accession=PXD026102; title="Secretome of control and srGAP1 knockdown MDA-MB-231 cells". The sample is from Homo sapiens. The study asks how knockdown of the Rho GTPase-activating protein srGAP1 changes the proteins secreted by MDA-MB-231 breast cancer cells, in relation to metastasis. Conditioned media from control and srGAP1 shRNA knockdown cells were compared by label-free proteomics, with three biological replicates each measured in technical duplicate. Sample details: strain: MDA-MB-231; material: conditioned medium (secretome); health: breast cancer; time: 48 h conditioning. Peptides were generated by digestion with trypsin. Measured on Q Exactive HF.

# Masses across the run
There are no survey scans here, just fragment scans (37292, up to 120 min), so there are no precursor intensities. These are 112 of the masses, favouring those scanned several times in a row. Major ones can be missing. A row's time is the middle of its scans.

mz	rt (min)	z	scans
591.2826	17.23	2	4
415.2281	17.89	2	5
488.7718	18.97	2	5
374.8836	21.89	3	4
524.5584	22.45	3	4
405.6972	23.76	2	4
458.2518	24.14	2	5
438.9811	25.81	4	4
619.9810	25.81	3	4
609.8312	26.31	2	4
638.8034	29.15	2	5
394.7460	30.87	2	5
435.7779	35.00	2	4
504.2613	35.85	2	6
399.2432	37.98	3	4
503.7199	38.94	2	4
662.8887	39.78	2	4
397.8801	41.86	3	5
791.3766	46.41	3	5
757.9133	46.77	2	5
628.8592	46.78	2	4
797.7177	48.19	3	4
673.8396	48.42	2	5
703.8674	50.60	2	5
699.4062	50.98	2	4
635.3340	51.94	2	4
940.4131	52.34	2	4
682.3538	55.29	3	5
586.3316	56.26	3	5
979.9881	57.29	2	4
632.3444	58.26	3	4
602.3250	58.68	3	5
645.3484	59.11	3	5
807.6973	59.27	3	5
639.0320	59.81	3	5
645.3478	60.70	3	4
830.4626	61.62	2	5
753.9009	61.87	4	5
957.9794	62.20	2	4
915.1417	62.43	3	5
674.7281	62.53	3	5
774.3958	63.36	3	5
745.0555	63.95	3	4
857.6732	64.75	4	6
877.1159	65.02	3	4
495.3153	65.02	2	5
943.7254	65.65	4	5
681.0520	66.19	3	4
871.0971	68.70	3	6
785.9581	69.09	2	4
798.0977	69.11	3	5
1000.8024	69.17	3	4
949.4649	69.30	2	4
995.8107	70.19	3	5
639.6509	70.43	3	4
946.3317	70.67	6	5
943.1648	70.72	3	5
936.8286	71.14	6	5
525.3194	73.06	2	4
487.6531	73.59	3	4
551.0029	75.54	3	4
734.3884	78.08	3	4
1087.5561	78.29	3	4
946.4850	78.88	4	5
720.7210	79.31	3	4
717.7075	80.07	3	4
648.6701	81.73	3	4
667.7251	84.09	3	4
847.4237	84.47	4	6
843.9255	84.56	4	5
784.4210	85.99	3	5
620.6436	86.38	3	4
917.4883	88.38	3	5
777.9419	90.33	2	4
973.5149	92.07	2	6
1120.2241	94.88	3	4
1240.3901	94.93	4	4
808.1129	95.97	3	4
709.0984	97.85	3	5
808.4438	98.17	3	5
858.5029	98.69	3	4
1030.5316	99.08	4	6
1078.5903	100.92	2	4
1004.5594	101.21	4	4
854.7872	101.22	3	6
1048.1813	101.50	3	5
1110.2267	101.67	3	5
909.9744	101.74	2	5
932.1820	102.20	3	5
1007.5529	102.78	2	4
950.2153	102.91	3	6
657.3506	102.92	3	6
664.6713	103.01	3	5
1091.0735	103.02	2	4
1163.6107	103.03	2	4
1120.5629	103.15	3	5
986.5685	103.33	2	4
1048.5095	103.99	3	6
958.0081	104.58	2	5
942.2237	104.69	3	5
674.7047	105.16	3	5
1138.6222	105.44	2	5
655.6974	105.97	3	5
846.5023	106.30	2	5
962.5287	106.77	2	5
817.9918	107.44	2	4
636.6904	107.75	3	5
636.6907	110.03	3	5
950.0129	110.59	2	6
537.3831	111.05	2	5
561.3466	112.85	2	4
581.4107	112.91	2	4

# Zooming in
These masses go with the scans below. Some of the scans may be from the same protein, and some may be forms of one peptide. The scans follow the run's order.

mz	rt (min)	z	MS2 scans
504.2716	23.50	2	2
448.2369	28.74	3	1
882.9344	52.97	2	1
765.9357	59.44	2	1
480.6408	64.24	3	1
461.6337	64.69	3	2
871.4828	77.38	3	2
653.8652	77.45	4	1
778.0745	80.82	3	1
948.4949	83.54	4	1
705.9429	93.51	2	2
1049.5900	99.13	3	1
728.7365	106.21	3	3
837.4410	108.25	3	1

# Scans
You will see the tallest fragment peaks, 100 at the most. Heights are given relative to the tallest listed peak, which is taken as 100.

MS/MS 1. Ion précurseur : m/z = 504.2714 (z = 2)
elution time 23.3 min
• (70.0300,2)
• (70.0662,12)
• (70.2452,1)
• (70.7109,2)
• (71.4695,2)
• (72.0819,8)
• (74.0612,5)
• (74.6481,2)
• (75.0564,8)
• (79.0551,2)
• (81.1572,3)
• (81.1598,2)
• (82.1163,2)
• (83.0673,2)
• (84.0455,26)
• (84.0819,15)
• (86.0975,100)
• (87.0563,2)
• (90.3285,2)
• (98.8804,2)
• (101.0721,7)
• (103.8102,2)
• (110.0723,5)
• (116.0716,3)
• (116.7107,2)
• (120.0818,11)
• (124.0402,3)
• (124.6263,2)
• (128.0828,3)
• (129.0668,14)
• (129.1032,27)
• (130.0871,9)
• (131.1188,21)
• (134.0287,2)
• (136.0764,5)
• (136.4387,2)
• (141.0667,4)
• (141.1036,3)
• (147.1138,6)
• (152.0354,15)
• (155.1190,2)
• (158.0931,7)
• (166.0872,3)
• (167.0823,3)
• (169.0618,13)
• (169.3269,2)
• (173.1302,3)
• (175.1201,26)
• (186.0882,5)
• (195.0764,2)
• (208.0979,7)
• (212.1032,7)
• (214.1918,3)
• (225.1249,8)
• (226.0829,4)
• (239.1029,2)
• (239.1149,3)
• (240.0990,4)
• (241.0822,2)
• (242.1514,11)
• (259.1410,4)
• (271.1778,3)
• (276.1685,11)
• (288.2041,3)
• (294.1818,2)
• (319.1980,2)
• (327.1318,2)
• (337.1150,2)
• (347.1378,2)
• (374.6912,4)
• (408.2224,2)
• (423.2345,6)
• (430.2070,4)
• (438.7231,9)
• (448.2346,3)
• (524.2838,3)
Putative peptide: IQQNTFTR 55% / something else 45%
Source protein: Filamin-B (FLNB, O75369) (or a close relative), if the peptide is right
Assigned peaks: 74.0612 is Imm-T | 84.0455 is Imm-Q-NH3 | 86.0975 is Imm-L/I | 87.0563 is Imm-N | 101.0721 is Imm-Q | 120.0818 is Imm-F | 158.0931 is y1-NH3+ | 175.1201 is y1+ | 225.1249 is b2-NH3+ | 242.1514 is b2+ | 259.1410 is y2-NH3+ | 276.1685 is y2+ | 374.6912 is y6-H2O++ | 423.2345 is y3+ | 438.7231 is y7-H2O++ | 524.2838 is y4+

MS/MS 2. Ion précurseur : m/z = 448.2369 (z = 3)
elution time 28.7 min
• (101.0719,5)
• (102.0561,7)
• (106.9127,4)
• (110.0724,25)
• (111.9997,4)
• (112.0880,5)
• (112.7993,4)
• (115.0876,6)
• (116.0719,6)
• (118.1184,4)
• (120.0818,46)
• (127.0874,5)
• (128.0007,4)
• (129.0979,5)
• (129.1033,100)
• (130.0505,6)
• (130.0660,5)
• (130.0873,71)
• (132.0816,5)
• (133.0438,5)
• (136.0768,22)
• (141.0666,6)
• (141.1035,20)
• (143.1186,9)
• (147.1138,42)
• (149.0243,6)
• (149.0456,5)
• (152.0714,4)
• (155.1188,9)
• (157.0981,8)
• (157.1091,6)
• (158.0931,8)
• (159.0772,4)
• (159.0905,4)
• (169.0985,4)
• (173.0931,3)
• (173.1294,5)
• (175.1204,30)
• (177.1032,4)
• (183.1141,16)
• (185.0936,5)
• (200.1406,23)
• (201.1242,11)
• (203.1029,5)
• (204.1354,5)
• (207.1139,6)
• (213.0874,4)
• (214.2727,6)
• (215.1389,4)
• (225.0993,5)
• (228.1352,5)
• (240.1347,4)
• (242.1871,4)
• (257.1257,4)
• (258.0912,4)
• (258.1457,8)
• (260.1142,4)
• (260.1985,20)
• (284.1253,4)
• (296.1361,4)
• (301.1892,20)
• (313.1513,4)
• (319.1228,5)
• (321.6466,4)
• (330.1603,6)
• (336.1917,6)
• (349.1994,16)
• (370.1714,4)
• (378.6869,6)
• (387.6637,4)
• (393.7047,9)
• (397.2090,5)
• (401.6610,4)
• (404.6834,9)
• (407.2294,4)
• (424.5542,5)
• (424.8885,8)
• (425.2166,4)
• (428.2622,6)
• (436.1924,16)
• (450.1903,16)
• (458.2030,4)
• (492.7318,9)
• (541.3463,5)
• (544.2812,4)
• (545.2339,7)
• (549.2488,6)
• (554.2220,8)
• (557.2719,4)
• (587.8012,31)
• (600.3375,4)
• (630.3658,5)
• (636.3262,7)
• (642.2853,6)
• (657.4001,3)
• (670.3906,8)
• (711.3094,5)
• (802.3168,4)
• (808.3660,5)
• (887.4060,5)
Putative peptide: APSGRDEPC(cam)LLK 99%
Source protein: Filamin-B (FLNB, O75369)
Assigned peaks: 102.0561 is Imm-E | 112.0880 is Imm-R-NH3 | 129.1033 is y1-H2O+ | 130.0873 is y1-NH3+ | 133.0438 is Imm-C(cam) | 141.1035 is a2+ | 147.1138 is y1+ | 169.0985 is b2+ | 228.1352 is a3+ | 242.1871 is y2-H2O+ | 260.1985 is y2+ | 313.1513 is b4+ | 424.5542 is y11+++ | 424.8885 is y11+++ isotope | 458.2030 is internal GRDE | 544.2812 is y9++ | 587.8012 is y10++ | 630.3658 is y5+ | 636.3262 is y11++ | 642.2853 is internal PSGRDE

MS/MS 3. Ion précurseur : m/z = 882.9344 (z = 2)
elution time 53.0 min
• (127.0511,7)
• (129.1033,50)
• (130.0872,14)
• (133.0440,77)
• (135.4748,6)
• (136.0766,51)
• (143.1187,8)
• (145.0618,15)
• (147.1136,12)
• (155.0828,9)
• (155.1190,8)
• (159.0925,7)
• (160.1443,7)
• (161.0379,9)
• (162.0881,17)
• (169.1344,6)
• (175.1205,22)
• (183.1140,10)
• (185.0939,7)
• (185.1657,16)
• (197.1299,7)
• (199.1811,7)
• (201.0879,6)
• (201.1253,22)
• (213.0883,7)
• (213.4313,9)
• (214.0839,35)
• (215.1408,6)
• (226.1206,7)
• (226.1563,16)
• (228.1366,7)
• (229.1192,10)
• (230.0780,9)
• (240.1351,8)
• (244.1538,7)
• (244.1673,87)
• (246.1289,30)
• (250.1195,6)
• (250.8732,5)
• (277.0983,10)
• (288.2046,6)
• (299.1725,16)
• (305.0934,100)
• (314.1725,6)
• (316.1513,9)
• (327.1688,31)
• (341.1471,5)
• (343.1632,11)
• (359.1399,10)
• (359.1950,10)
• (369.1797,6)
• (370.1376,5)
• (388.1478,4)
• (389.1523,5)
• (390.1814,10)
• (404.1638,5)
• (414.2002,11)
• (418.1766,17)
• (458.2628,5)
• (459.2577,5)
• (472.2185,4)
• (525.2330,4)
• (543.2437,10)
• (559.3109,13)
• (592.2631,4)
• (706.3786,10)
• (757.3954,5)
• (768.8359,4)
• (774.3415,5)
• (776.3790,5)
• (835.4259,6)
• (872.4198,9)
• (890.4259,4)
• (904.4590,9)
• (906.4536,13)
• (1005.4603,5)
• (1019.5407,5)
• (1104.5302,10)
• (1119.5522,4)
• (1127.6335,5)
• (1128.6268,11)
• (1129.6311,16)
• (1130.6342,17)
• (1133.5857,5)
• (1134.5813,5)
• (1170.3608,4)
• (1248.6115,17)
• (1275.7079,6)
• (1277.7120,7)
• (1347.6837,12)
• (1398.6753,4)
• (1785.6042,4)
Putative peptide: SGC(cam)IVN(deam)NLAEFTVDPK 70% / SGC(cam)IVNN(deam)LAEFTVDPK 30%
The site of the modification is ambiguous.
Source protein: Filamin-B (FLNB, O75369)
Assigned peaks for the leading candidate: 127.0511 is b2-H2O+ | 129.1033 is y1-H2O+ | 130.0872 is y1-NH3+ | 133.0440 is Imm-C(cam) | 145.0618 is b2+ | 147.1136 is y1+ | 226.1563 is y2-H2O+ | 244.1673 is y2+ | 277.0983 is a3+ | 299.1725 is internal NLA | 305.0934 is b3+ | 314.1725 is internal LAE | 316.1513 is internal TVD | 343.1632 is internal N(deam)NL | 359.1950 is y3+ | 390.1814 is a4+ | 414.2002 is internal N(deam)NLA | 418.1766 is b4+ | 458.2628 is y4+ | 559.3109 is y5+ | 706.3786 is y6+ | 835.4259 is y7+ | 906.4536 is y8+ | 1019.5407 is y9+ | 1133.5857 is y10+ | 1134.5813 is y10+ isotope | 1248.6115 is y11+ | 1347.6837 is y12+

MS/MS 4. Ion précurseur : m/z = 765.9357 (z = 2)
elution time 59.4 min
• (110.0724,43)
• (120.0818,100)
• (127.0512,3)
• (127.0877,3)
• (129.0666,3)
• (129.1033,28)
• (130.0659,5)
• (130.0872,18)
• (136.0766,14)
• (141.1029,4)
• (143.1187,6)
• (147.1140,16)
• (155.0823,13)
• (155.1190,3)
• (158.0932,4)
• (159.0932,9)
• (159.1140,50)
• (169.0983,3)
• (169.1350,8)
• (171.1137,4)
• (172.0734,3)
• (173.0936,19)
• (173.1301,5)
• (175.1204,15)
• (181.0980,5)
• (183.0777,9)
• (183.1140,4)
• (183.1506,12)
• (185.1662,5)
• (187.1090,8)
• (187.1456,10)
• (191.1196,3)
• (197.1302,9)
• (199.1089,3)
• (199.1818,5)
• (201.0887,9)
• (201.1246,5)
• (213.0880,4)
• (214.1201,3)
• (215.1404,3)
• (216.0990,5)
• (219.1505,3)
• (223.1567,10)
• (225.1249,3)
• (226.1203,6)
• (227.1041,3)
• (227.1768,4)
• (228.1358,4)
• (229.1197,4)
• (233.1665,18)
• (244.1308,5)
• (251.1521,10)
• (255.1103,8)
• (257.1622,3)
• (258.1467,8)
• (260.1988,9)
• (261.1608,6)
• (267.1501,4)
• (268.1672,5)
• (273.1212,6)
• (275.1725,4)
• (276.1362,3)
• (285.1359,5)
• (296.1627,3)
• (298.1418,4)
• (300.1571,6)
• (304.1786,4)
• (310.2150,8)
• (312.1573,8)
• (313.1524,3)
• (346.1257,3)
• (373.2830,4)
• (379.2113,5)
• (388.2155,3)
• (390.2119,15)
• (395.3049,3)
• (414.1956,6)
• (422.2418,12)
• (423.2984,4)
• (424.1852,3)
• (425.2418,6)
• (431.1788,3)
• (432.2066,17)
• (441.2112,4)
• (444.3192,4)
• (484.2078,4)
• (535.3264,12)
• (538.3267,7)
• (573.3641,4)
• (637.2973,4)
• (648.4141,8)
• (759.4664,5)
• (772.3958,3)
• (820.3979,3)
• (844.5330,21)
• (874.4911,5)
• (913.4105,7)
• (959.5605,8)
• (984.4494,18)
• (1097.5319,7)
Putative peptide: SVGNTIDPVILFQK 99%
Source protein: Microtubule-associated protein 1B (MAP1B, P46821)
Assigned peaks: 120.0818 is Imm-F | 129.1033 is y1-H2O+ | 130.0872 is y1-NH3+ | 147.1140 is y1+ | 159.1140 is a2+ | 169.0983 is b2-H2O+ | 187.1090 is b2+ | 226.1203 is b3-H2O+ | 244.1308 is b3+ | 255.1103 is internal GNT-H2O | 257.1622 is y2-H2O+ | 258.1467 is y2-NH3+ | 273.1212 is internal GNT | 275.1725 is y2+ | 310.2150 is internal PVI | 312.1573 is internal DPV | 422.2418 is y3+ | 423.2984 is internal PVIL | 425.2418 is internal IDPV | 441.2112 is b5-H2O+ | 535.3264 is y4+ | 648.4141 is y5+ | 844.5330 is y7+ | 959.5605 is y8+
Likely also present: EAFLNTEDKGDSLDSVEALIK [z=3] - 201.0887 is b2+ | 260.1988 is y2+ | 373.2830 is y3+ | 444.3192 is y4+ | 573.3641 is y5+ | 759.4664 is y7+ | 874.4911 is y8+

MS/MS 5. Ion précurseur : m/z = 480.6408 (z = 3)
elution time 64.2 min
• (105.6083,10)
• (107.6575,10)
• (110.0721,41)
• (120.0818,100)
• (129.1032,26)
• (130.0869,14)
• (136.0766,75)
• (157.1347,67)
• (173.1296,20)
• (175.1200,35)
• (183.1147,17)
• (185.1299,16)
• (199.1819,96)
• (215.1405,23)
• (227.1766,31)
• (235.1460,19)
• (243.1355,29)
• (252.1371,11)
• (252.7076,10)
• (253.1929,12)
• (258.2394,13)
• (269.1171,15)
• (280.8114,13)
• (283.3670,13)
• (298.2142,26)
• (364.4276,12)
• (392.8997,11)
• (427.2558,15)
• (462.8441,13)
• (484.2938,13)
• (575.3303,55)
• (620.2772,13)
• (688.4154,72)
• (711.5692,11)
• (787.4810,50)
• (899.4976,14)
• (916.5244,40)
Putative peptide: LIALLEVLSQK(cam)R 70% / something else 30%
Source protein: Filamin-B (FLNB, O75369) (or a close relative), if the peptide is right
Assigned peaks: 175.1200 is y1+ | 199.1819 is a2+ | 227.1766 is b2+ | 298.2142 is b3+ | 427.2558 is internal ALLE | 575.3303 is y4+ | 688.4154 is y5+ | 787.4810 is y6+ | 899.4976 is y7-NH3+ | 916.5244 is y7+

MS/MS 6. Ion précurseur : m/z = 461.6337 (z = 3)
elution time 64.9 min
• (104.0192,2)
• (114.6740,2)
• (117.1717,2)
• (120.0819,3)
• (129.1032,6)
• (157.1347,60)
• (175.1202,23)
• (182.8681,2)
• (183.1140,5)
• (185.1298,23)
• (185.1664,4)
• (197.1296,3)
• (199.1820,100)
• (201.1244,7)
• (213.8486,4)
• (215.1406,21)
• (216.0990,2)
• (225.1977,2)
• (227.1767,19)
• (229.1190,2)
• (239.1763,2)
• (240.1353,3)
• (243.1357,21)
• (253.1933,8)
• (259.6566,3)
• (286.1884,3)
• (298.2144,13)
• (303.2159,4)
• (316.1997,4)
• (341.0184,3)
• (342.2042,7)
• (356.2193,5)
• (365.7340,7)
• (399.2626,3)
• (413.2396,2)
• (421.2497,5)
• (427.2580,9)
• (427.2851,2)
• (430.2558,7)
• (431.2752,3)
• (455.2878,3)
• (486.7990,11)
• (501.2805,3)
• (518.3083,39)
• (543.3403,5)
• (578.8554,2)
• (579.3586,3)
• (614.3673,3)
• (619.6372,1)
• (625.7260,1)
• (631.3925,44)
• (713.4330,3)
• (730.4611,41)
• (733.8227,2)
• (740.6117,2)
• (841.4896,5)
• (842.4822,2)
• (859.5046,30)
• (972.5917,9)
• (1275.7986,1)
Putative peptide: LIALLEVLSQKR 99%
Source protein: Filamin-B (FLNB, O75369) (or a close relative)
Assigned peaks: 157.1347 is internal IA-CO | 175.1202 is y1+ | 183.1140 is internal LS-H2O | 185.1298 is internal IA | 199.1820 is a2+ | 201.1244 is internal LS | 215.1406 is internal LE-CO | 216.0990 is internal SQ | 227.1767 is b2+ | 229.1190 is internal EV | 243.1357 is internal LE | 259.6566 is y4++ | 286.1884 is y2-NH3+ | 298.2144 is b3+ | 303.2159 is y2+ | 316.1997 is y5++ | 342.2042 is internal LEV | 356.2193 is internal LLE | 365.7340 is y6++ | 421.2497 is y7-H2O++ | 427.2580 is internal ALLE | 430.2558 is y7++ | 431.2752 is y3+ | 455.2878 is internal LLEV | 486.7990 is y8++ | 501.2805 is y4-NH3+ | 518.3083 is y4+ | 543.3403 is y9++ | 578.8554 is y10++ | 614.3673 is y5-NH3+ | 631.3925 is y5+ | 713.4330 is y6-NH3+ | 730.4611 is y6+ | 841.4896 is y7-H2O+ | 842.4822 is y7-NH3+ | 859.5046 is y7+ | 972.5917 is y8+

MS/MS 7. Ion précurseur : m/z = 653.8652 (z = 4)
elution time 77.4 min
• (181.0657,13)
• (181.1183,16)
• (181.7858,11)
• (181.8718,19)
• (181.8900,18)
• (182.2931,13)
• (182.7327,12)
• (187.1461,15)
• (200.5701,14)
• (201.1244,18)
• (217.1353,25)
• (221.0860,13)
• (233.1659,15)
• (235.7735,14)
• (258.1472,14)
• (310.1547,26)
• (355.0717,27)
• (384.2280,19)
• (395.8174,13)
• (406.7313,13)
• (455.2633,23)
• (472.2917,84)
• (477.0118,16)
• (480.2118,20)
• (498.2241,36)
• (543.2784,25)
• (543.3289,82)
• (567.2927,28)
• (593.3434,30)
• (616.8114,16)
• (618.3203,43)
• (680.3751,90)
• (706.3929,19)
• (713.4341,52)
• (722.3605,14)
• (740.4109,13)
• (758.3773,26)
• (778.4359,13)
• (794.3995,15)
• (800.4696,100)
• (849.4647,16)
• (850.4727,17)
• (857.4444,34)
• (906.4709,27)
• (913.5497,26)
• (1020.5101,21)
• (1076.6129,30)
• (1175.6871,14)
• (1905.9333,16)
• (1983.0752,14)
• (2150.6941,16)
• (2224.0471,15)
Putative peptide: TAHISGLPPSTDFIVYLSGLAPSIR 90%
Source protein: Tenascin (TNC, P24821)
Assigned peaks: 201.1244 is internal IS | 258.1472 is internal ISG | 310.1547 is b3+ | 455.2633 is y4-NH3+ | 472.2917 is y4+ | 498.2241 is internal PPSTD | 543.3289 is y5+ | 567.2927 is b6+ | 680.3751 is b7+ | 713.4341 is y7+ | 800.4696 is y8+ | 913.5497 is y9+ | 1076.6129 is y10+ | 1175.6871 is y11+

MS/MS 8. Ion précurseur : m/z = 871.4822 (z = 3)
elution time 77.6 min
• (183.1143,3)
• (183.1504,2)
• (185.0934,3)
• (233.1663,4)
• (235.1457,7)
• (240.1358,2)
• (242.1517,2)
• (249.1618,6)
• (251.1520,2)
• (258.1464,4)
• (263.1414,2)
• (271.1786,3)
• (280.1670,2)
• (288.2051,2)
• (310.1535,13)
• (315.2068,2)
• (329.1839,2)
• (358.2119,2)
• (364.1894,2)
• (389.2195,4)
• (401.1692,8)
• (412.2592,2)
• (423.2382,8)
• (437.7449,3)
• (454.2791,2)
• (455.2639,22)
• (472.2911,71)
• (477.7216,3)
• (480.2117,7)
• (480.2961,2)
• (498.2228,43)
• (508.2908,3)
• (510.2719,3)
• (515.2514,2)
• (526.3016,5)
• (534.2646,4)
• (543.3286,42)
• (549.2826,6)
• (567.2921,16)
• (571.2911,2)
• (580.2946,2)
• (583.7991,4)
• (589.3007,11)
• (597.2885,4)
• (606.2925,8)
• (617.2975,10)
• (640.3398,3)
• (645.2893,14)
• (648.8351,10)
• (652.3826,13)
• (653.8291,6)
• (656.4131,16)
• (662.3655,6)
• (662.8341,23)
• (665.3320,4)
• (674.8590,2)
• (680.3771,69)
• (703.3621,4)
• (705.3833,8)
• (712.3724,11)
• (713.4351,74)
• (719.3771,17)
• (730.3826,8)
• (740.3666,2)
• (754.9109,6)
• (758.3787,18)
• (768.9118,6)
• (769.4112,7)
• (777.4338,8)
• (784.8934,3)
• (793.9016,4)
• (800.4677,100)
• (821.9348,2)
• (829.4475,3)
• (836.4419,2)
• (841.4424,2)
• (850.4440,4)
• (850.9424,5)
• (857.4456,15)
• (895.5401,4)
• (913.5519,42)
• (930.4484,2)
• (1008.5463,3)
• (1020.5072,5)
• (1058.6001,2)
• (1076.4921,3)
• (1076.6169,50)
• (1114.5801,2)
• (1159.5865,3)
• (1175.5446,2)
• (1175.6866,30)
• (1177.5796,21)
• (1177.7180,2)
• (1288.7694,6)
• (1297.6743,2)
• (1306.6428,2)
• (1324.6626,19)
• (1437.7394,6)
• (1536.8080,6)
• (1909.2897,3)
Same neutral mass as scan 7, at another charge and at about the same time. Recurring here: that scan's b7+, y4+, y5+, y7+, y8+, y9+, y10+ and y11+.
Putative peptide: TAHISGLPPSTDFIVYLSGLAPSIR 99%
Source protein: Tenascin (TNC, P24821)
Assigned peaks: 185.0934 is internal PS | 235.1457 is internal VY-CO | 240.1358 is internal ISG-H2O | 242.1517 is internal GLA | 251.1520 is internal HI | 258.1464 is internal ISG | 263.1414 is internal VY | 271.1786 is y2-NH3+ | 288.2051 is y2+ | 310.1535 is b3+ | 329.1839 is internal SGLA | 358.2119 is y3-NH3+ | 364.1894 is internal YLS | 389.2195 is b8++ | 401.1692 is internal PSTD | 423.2382 is b4+ | 437.7449 is b9++ | 454.2791 is y4-H2O+ | 455.2639 is y4-NH3+ | 472.2911 is y4+ | 498.2228 is internal PPSTD | 510.2719 is b5+ | 526.3016 is y5-NH3+ | 543.3286 is y5+ | 549.2826 is b6-H2O+ | 567.2921 is b6+ | 580.2946 is b12-H2O++ | 589.3007 is b12++ | 645.2893 is internal PPSTDF | 652.3826 is a7+ | 653.8291 is b13-H2O++ | 656.4131 is y6+ | 662.3655 is b7-H2O+ | 662.8341 is b13++ | 680.3771 is b7+ | 713.4351 is y7+ | 719.3771 is b14++ | 768.9118 is b15++ | 769.4112 is b15++ isotope | 777.4338 is b8+ | 800.4677 is y8+ | 841.4424 is b16-H2O++ | 850.4440 is b16++ | 850.9424 is b16++ isotope | 895.5401 is y9-H2O+ | 913.5519 is y9+ | 1058.6001 is y10-H2O+ | 1076.6169 is y10+ | 1159.5865 is b12-H2O+ | 1175.6866 is y11+ | 1288.7694 is y12+ | 1306.6428 is b13-H2O+ | 1324.6626 is b13+ | 1437.7394 is b14+ | 1536.8080 is b15+

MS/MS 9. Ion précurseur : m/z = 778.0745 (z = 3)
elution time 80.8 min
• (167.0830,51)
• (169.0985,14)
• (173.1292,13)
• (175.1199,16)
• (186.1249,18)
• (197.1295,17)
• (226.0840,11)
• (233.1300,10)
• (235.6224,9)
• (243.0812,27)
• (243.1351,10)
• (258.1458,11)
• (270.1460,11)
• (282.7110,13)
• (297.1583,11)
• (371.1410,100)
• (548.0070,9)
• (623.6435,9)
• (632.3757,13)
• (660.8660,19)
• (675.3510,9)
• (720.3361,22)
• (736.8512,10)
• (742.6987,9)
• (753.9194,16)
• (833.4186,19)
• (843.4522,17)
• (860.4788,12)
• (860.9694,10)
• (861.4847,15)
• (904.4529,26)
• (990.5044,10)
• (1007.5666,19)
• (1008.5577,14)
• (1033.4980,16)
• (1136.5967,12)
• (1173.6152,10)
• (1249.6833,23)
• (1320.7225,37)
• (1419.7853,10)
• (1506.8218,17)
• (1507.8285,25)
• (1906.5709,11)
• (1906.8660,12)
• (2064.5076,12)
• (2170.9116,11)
Putative peptide: (pyro)-QMQLENVSVALEFLDRESIK 99%
Source protein: Filamin-B (FLNB, O75369) (or a close relative)
Assigned peaks: 243.0812 is b2+ | 243.1351 is internal LE | 371.1410 is b3+ | 632.3757 is y5+ | 660.8660 is y11++ | 753.9194 is y13++ | 843.4522 is y7-NH3+ | 860.4788 is y7+ | 1007.5666 is y8+ | 1136.5967 is y9+ | 1249.6833 is y10+ | 1320.7225 is y11+ | 1419.7853 is y12+ | 1506.8218 is y13+ | 1507.8285 is y13+ isotope
Likely also present: VASNPYTWFTMEALEETWR [z=3] - 175.1199 is y1+ | 258.1458 is b3+ | 720.3361 is y5+ | 833.4186 is y6+ | 904.4529 is y7+ | 1033.4980 is y8+

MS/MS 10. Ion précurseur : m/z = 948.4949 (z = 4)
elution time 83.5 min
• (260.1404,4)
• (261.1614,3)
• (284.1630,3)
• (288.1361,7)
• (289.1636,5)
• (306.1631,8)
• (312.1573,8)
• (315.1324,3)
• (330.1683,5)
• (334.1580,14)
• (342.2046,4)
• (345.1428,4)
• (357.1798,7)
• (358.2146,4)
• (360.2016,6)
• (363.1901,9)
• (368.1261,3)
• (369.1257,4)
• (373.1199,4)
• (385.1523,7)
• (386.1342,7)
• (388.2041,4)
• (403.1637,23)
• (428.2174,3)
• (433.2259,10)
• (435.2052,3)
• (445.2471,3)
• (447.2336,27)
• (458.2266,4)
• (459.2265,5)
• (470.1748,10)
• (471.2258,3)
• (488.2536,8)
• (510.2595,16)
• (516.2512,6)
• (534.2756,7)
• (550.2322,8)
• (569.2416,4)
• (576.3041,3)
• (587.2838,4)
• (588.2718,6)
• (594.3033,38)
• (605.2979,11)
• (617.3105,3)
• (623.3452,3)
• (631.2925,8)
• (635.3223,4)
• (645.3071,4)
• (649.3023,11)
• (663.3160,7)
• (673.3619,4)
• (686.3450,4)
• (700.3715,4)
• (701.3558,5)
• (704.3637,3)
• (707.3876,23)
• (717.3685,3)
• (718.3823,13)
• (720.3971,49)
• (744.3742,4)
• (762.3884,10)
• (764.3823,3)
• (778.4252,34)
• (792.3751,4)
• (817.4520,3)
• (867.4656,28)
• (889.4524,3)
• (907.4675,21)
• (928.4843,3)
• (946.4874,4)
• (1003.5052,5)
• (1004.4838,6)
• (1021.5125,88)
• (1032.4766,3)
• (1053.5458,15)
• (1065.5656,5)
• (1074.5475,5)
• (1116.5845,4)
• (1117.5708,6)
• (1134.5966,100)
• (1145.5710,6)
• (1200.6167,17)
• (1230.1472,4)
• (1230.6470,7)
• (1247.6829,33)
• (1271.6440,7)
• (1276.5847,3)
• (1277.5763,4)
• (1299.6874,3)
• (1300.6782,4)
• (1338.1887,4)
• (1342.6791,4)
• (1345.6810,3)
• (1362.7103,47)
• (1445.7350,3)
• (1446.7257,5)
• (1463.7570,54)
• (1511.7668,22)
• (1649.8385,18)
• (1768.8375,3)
Putative peptide: LGSAADFLLDISETDLSSLTASIKAPSGRDEPC(cam)LLK 60% / something else 40%
Source protein: Filamin-B (FLNB, O75369), if the peptide is right
Assigned peaks: 363.1901 is y9+++ | 1003.5052 is b10+ | 1065.5656 is y20++ | 1116.5845 is b11+ | 1230.1472 is y23++ | 1230.6470 is y23++ isotope | 1271.6440 is y11+ | 1300.6782 is b26-NH3++ | 1338.1887 is y25++ | 1342.6791 is y12+

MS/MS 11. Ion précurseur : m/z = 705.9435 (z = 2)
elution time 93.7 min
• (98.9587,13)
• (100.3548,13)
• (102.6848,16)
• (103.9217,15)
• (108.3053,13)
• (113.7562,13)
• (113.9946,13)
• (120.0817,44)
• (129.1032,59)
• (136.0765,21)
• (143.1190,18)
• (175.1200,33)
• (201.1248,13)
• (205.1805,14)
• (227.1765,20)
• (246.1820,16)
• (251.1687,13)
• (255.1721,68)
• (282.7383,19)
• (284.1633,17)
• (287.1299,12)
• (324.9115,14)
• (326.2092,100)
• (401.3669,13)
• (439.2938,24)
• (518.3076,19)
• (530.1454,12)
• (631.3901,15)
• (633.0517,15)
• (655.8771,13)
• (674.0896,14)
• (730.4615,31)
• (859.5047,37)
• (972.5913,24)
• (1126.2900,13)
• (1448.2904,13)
Compared with scan 6, the neutral mass is about 27.99 Da heavier. The peaks in common include scan 6's y1+, y4+, y5+, y6+, y7+ and y8+. Moved by the same mass: scan 6's b2+ to 255.1721, b3+ to 326.2092.
Putative peptide: (fo)-LIALLEVLSQKR 85% / something else 15%
Source protein: Filamin-B (FLNB, O75369) (or a close relative)
Assigned peaks: 175.1200 is y1+ | 201.1248 is internal LS | 227.1765 is a2+ | 255.1721 is b2+ | 326.2092 is b3+ | 439.2938 is b4+ | 518.3076 is y4+ | 631.3901 is y5+ | 730.4615 is y6+ | 859.5047 is y7+ | 972.5913 is y8+

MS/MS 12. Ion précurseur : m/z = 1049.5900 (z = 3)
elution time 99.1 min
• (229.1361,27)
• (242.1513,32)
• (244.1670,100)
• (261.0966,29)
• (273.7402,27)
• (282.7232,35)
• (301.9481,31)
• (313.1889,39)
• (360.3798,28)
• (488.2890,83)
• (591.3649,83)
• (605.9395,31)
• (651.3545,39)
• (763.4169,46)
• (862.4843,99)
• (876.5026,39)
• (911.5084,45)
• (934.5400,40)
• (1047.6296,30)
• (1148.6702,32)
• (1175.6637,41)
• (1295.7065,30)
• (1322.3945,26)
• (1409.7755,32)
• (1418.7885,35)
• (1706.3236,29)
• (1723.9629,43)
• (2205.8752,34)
Putative peptide: IQALNGPLRSNMIQTIFTTIGLLYPFPK 90%
Source protein: Tenascin (TNC, P24821)
Assigned peaks: 242.1513 is b2+ | 244.1670 is y2+ | 313.1889 is b3+ | 488.2890 is y4+ | 651.3545 is y5+ | 934.5400 is y8+ | 1047.6296 is y9+ | 1148.6702 is y10+ | 1295.7065 is b12+

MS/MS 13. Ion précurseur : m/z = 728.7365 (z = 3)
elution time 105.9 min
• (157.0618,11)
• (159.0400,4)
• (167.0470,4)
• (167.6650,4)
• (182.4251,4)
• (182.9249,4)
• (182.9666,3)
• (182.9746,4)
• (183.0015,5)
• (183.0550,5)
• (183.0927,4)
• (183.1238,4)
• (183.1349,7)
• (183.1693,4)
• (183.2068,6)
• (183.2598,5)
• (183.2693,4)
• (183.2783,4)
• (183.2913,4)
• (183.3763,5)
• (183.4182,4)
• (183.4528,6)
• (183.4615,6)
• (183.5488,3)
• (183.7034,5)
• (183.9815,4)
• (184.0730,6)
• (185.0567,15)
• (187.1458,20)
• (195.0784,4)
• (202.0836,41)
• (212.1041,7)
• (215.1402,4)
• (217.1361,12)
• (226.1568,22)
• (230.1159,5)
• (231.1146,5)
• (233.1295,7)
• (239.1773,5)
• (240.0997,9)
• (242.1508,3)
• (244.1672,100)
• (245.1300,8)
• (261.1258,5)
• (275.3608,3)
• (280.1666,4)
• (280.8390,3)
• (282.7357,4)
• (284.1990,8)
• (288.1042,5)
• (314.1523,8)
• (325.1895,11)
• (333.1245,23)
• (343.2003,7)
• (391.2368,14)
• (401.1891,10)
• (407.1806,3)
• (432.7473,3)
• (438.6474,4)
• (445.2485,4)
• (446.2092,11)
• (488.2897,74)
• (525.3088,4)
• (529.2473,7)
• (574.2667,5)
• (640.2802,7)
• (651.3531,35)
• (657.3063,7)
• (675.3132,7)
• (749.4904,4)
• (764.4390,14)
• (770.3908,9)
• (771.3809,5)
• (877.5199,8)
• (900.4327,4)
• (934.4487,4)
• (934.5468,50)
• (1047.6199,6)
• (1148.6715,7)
Relative to scan 12, the neutral mass is about 962.56 Da lighter. The peaks in common include scan 12's y2+, y4+, y5+, y8+, y9+ and y10+.
Putative peptide: SNMIQTIFTTIGLLYPFPK 99%
Source protein: Tenascin (TNC, P24821)
Assigned peaks: 184.0730 is b2-H2O+ | 185.0567 is b2-NH3+ | 187.1458 is internal TI-CO | 202.0836 is b2+ | 212.1041 is internal QT-H2O | 215.1402 is internal TI | 217.1361 is internal PF-CO | 226.1568 is y2-H2O+ | 230.1159 is internal QT | 233.1295 is internal YP-CO | 242.1508 is internal IQ | 244.1672 is y2+ | 245.1300 is internal PF | 261.1258 is internal YP | 284.1990 is internal IGL | 325.1895 is internal IQT-H2O | 333.1245 is b3+ | 343.2003 is internal IQT | 391.2368 is y3+ | 446.2092 is b4+ | 488.2897 is y4+ | 574.2667 is b5+ | 651.3531 is y5+ | 657.3063 is b6-H2O+ | 675.3132 is b6+ | 764.4390 is y6+ | 770.3908 is b7-H2O+ | 771.3809 is b7-NH3+ | 877.5199 is y7+ | 934.5468 is y8+ | 1047.6199 is y9+ | 1148.6715 is y10+

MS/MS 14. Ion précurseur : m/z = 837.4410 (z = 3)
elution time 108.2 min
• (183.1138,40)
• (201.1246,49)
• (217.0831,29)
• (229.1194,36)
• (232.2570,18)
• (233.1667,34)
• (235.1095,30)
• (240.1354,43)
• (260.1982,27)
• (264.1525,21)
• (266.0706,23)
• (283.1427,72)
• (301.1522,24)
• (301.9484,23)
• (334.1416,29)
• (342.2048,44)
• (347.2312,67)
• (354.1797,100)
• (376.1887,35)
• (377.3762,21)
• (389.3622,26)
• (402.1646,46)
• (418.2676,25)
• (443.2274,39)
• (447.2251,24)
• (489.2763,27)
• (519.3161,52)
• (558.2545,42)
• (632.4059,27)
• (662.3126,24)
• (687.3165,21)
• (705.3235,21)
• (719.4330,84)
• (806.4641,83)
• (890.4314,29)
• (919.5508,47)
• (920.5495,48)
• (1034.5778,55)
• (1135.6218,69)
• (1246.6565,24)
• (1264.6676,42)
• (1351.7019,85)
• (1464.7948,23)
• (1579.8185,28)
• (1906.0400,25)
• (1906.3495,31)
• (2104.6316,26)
Putative peptide: (carb)-LGSAADFLLDISETDLSSLTASIK 90%
Source protein: Filamin-B (FLNB, O75369)
Assigned peaks: 201.1246 is y4-NH3++ | 217.0831 is internal SE | 229.1194 is internal LD | 260.1982 is y2+ | 283.1427 is b3-H2O+ | 301.1522 is b3+ | 334.1416 is internal ADF | 342.2048 is internal LLD | 347.2312 is y3+ | 354.1797 is b4-H2O+ | 376.1887 is internal DFL | 418.2676 is y4+ | 443.2274 is b5+ | 447.2251 is internal ADFL | 489.2763 is internal DFLL | 519.3161 is y5+ | 558.2545 is b6+ | 632.4059 is y6+ | 687.3165 is b7-H2O+ | 705.3235 is b7+ | 719.4330 is y7+ | 806.4641 is y8+ | 919.5508 is y9+ | 920.5495 is y9+ isotope | 1034.5778 is y10+ | 1135.6218 is y11+ | 1246.6565 is y12-H2O+ | 1264.6676 is y12+ | 1351.7019 is y13+ | 1464.7948 is y14+ | 1579.8185 is y15+

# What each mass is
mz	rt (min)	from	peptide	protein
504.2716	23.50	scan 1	IQQNTFTR (uncertain)	FLNB (or a close relative), if the peptide is right
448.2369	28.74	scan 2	APSGRDEPC(cam)LLK	FLNB
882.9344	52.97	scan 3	SGC(cam)IVN(deam)NLAEFTVDPK (site uncertain)	FLNB
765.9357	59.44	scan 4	SVGNTIDPVILFQK	MAP1B
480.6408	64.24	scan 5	LIALLEVLSQK(cam)R (uncertain)	FLNB (or a close relative), if the peptide is right
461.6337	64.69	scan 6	LIALLEVLSQKR	FLNB (or a close relative)
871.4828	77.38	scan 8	TAHISGLPPSTDFIVYLSGLAPSIR	TNC
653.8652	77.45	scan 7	TAHISGLPPSTDFIVYLSGLAPSIR	TNC
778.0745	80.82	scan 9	(pyro)-QMQLENVSVALEFLDRESIK	FLNB (or a close relative)
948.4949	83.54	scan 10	LGSAADFLLDISETDLSSLTASIKAPSGRDEPC(cam)LLK (uncertain)	FLNB, if the peptide is right
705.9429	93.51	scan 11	(fo)-LIALLEVLSQKR	FLNB (or a close relative)
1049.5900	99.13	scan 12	IQALNGPLRSNMIQTIFTTIGLLYPFPK	TNC
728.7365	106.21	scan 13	SNMIQTIFTTIGLLYPFPK	TNC
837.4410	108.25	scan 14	(carb)-LGSAADFLLDISETDLSSLTASIK	FLNB

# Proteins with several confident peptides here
- Scans 2, 3, 6, 9, 11 and 14: 5 peptides of Filamin-B (FLNB, O75369). These scans cover residues 50-61, 74-93, 658-673 and 1920-1955 of its 2602 residues. 2 of the peptides could also come from a close relative. Scans 1, 5 and 10 may belong here too.
- Scans 7, 8, 12 and 13: 3 peptides of Tenascin (TNC, P24821). These scans cover residues 1492-1516 and 1955-1982 of its 2201 residues.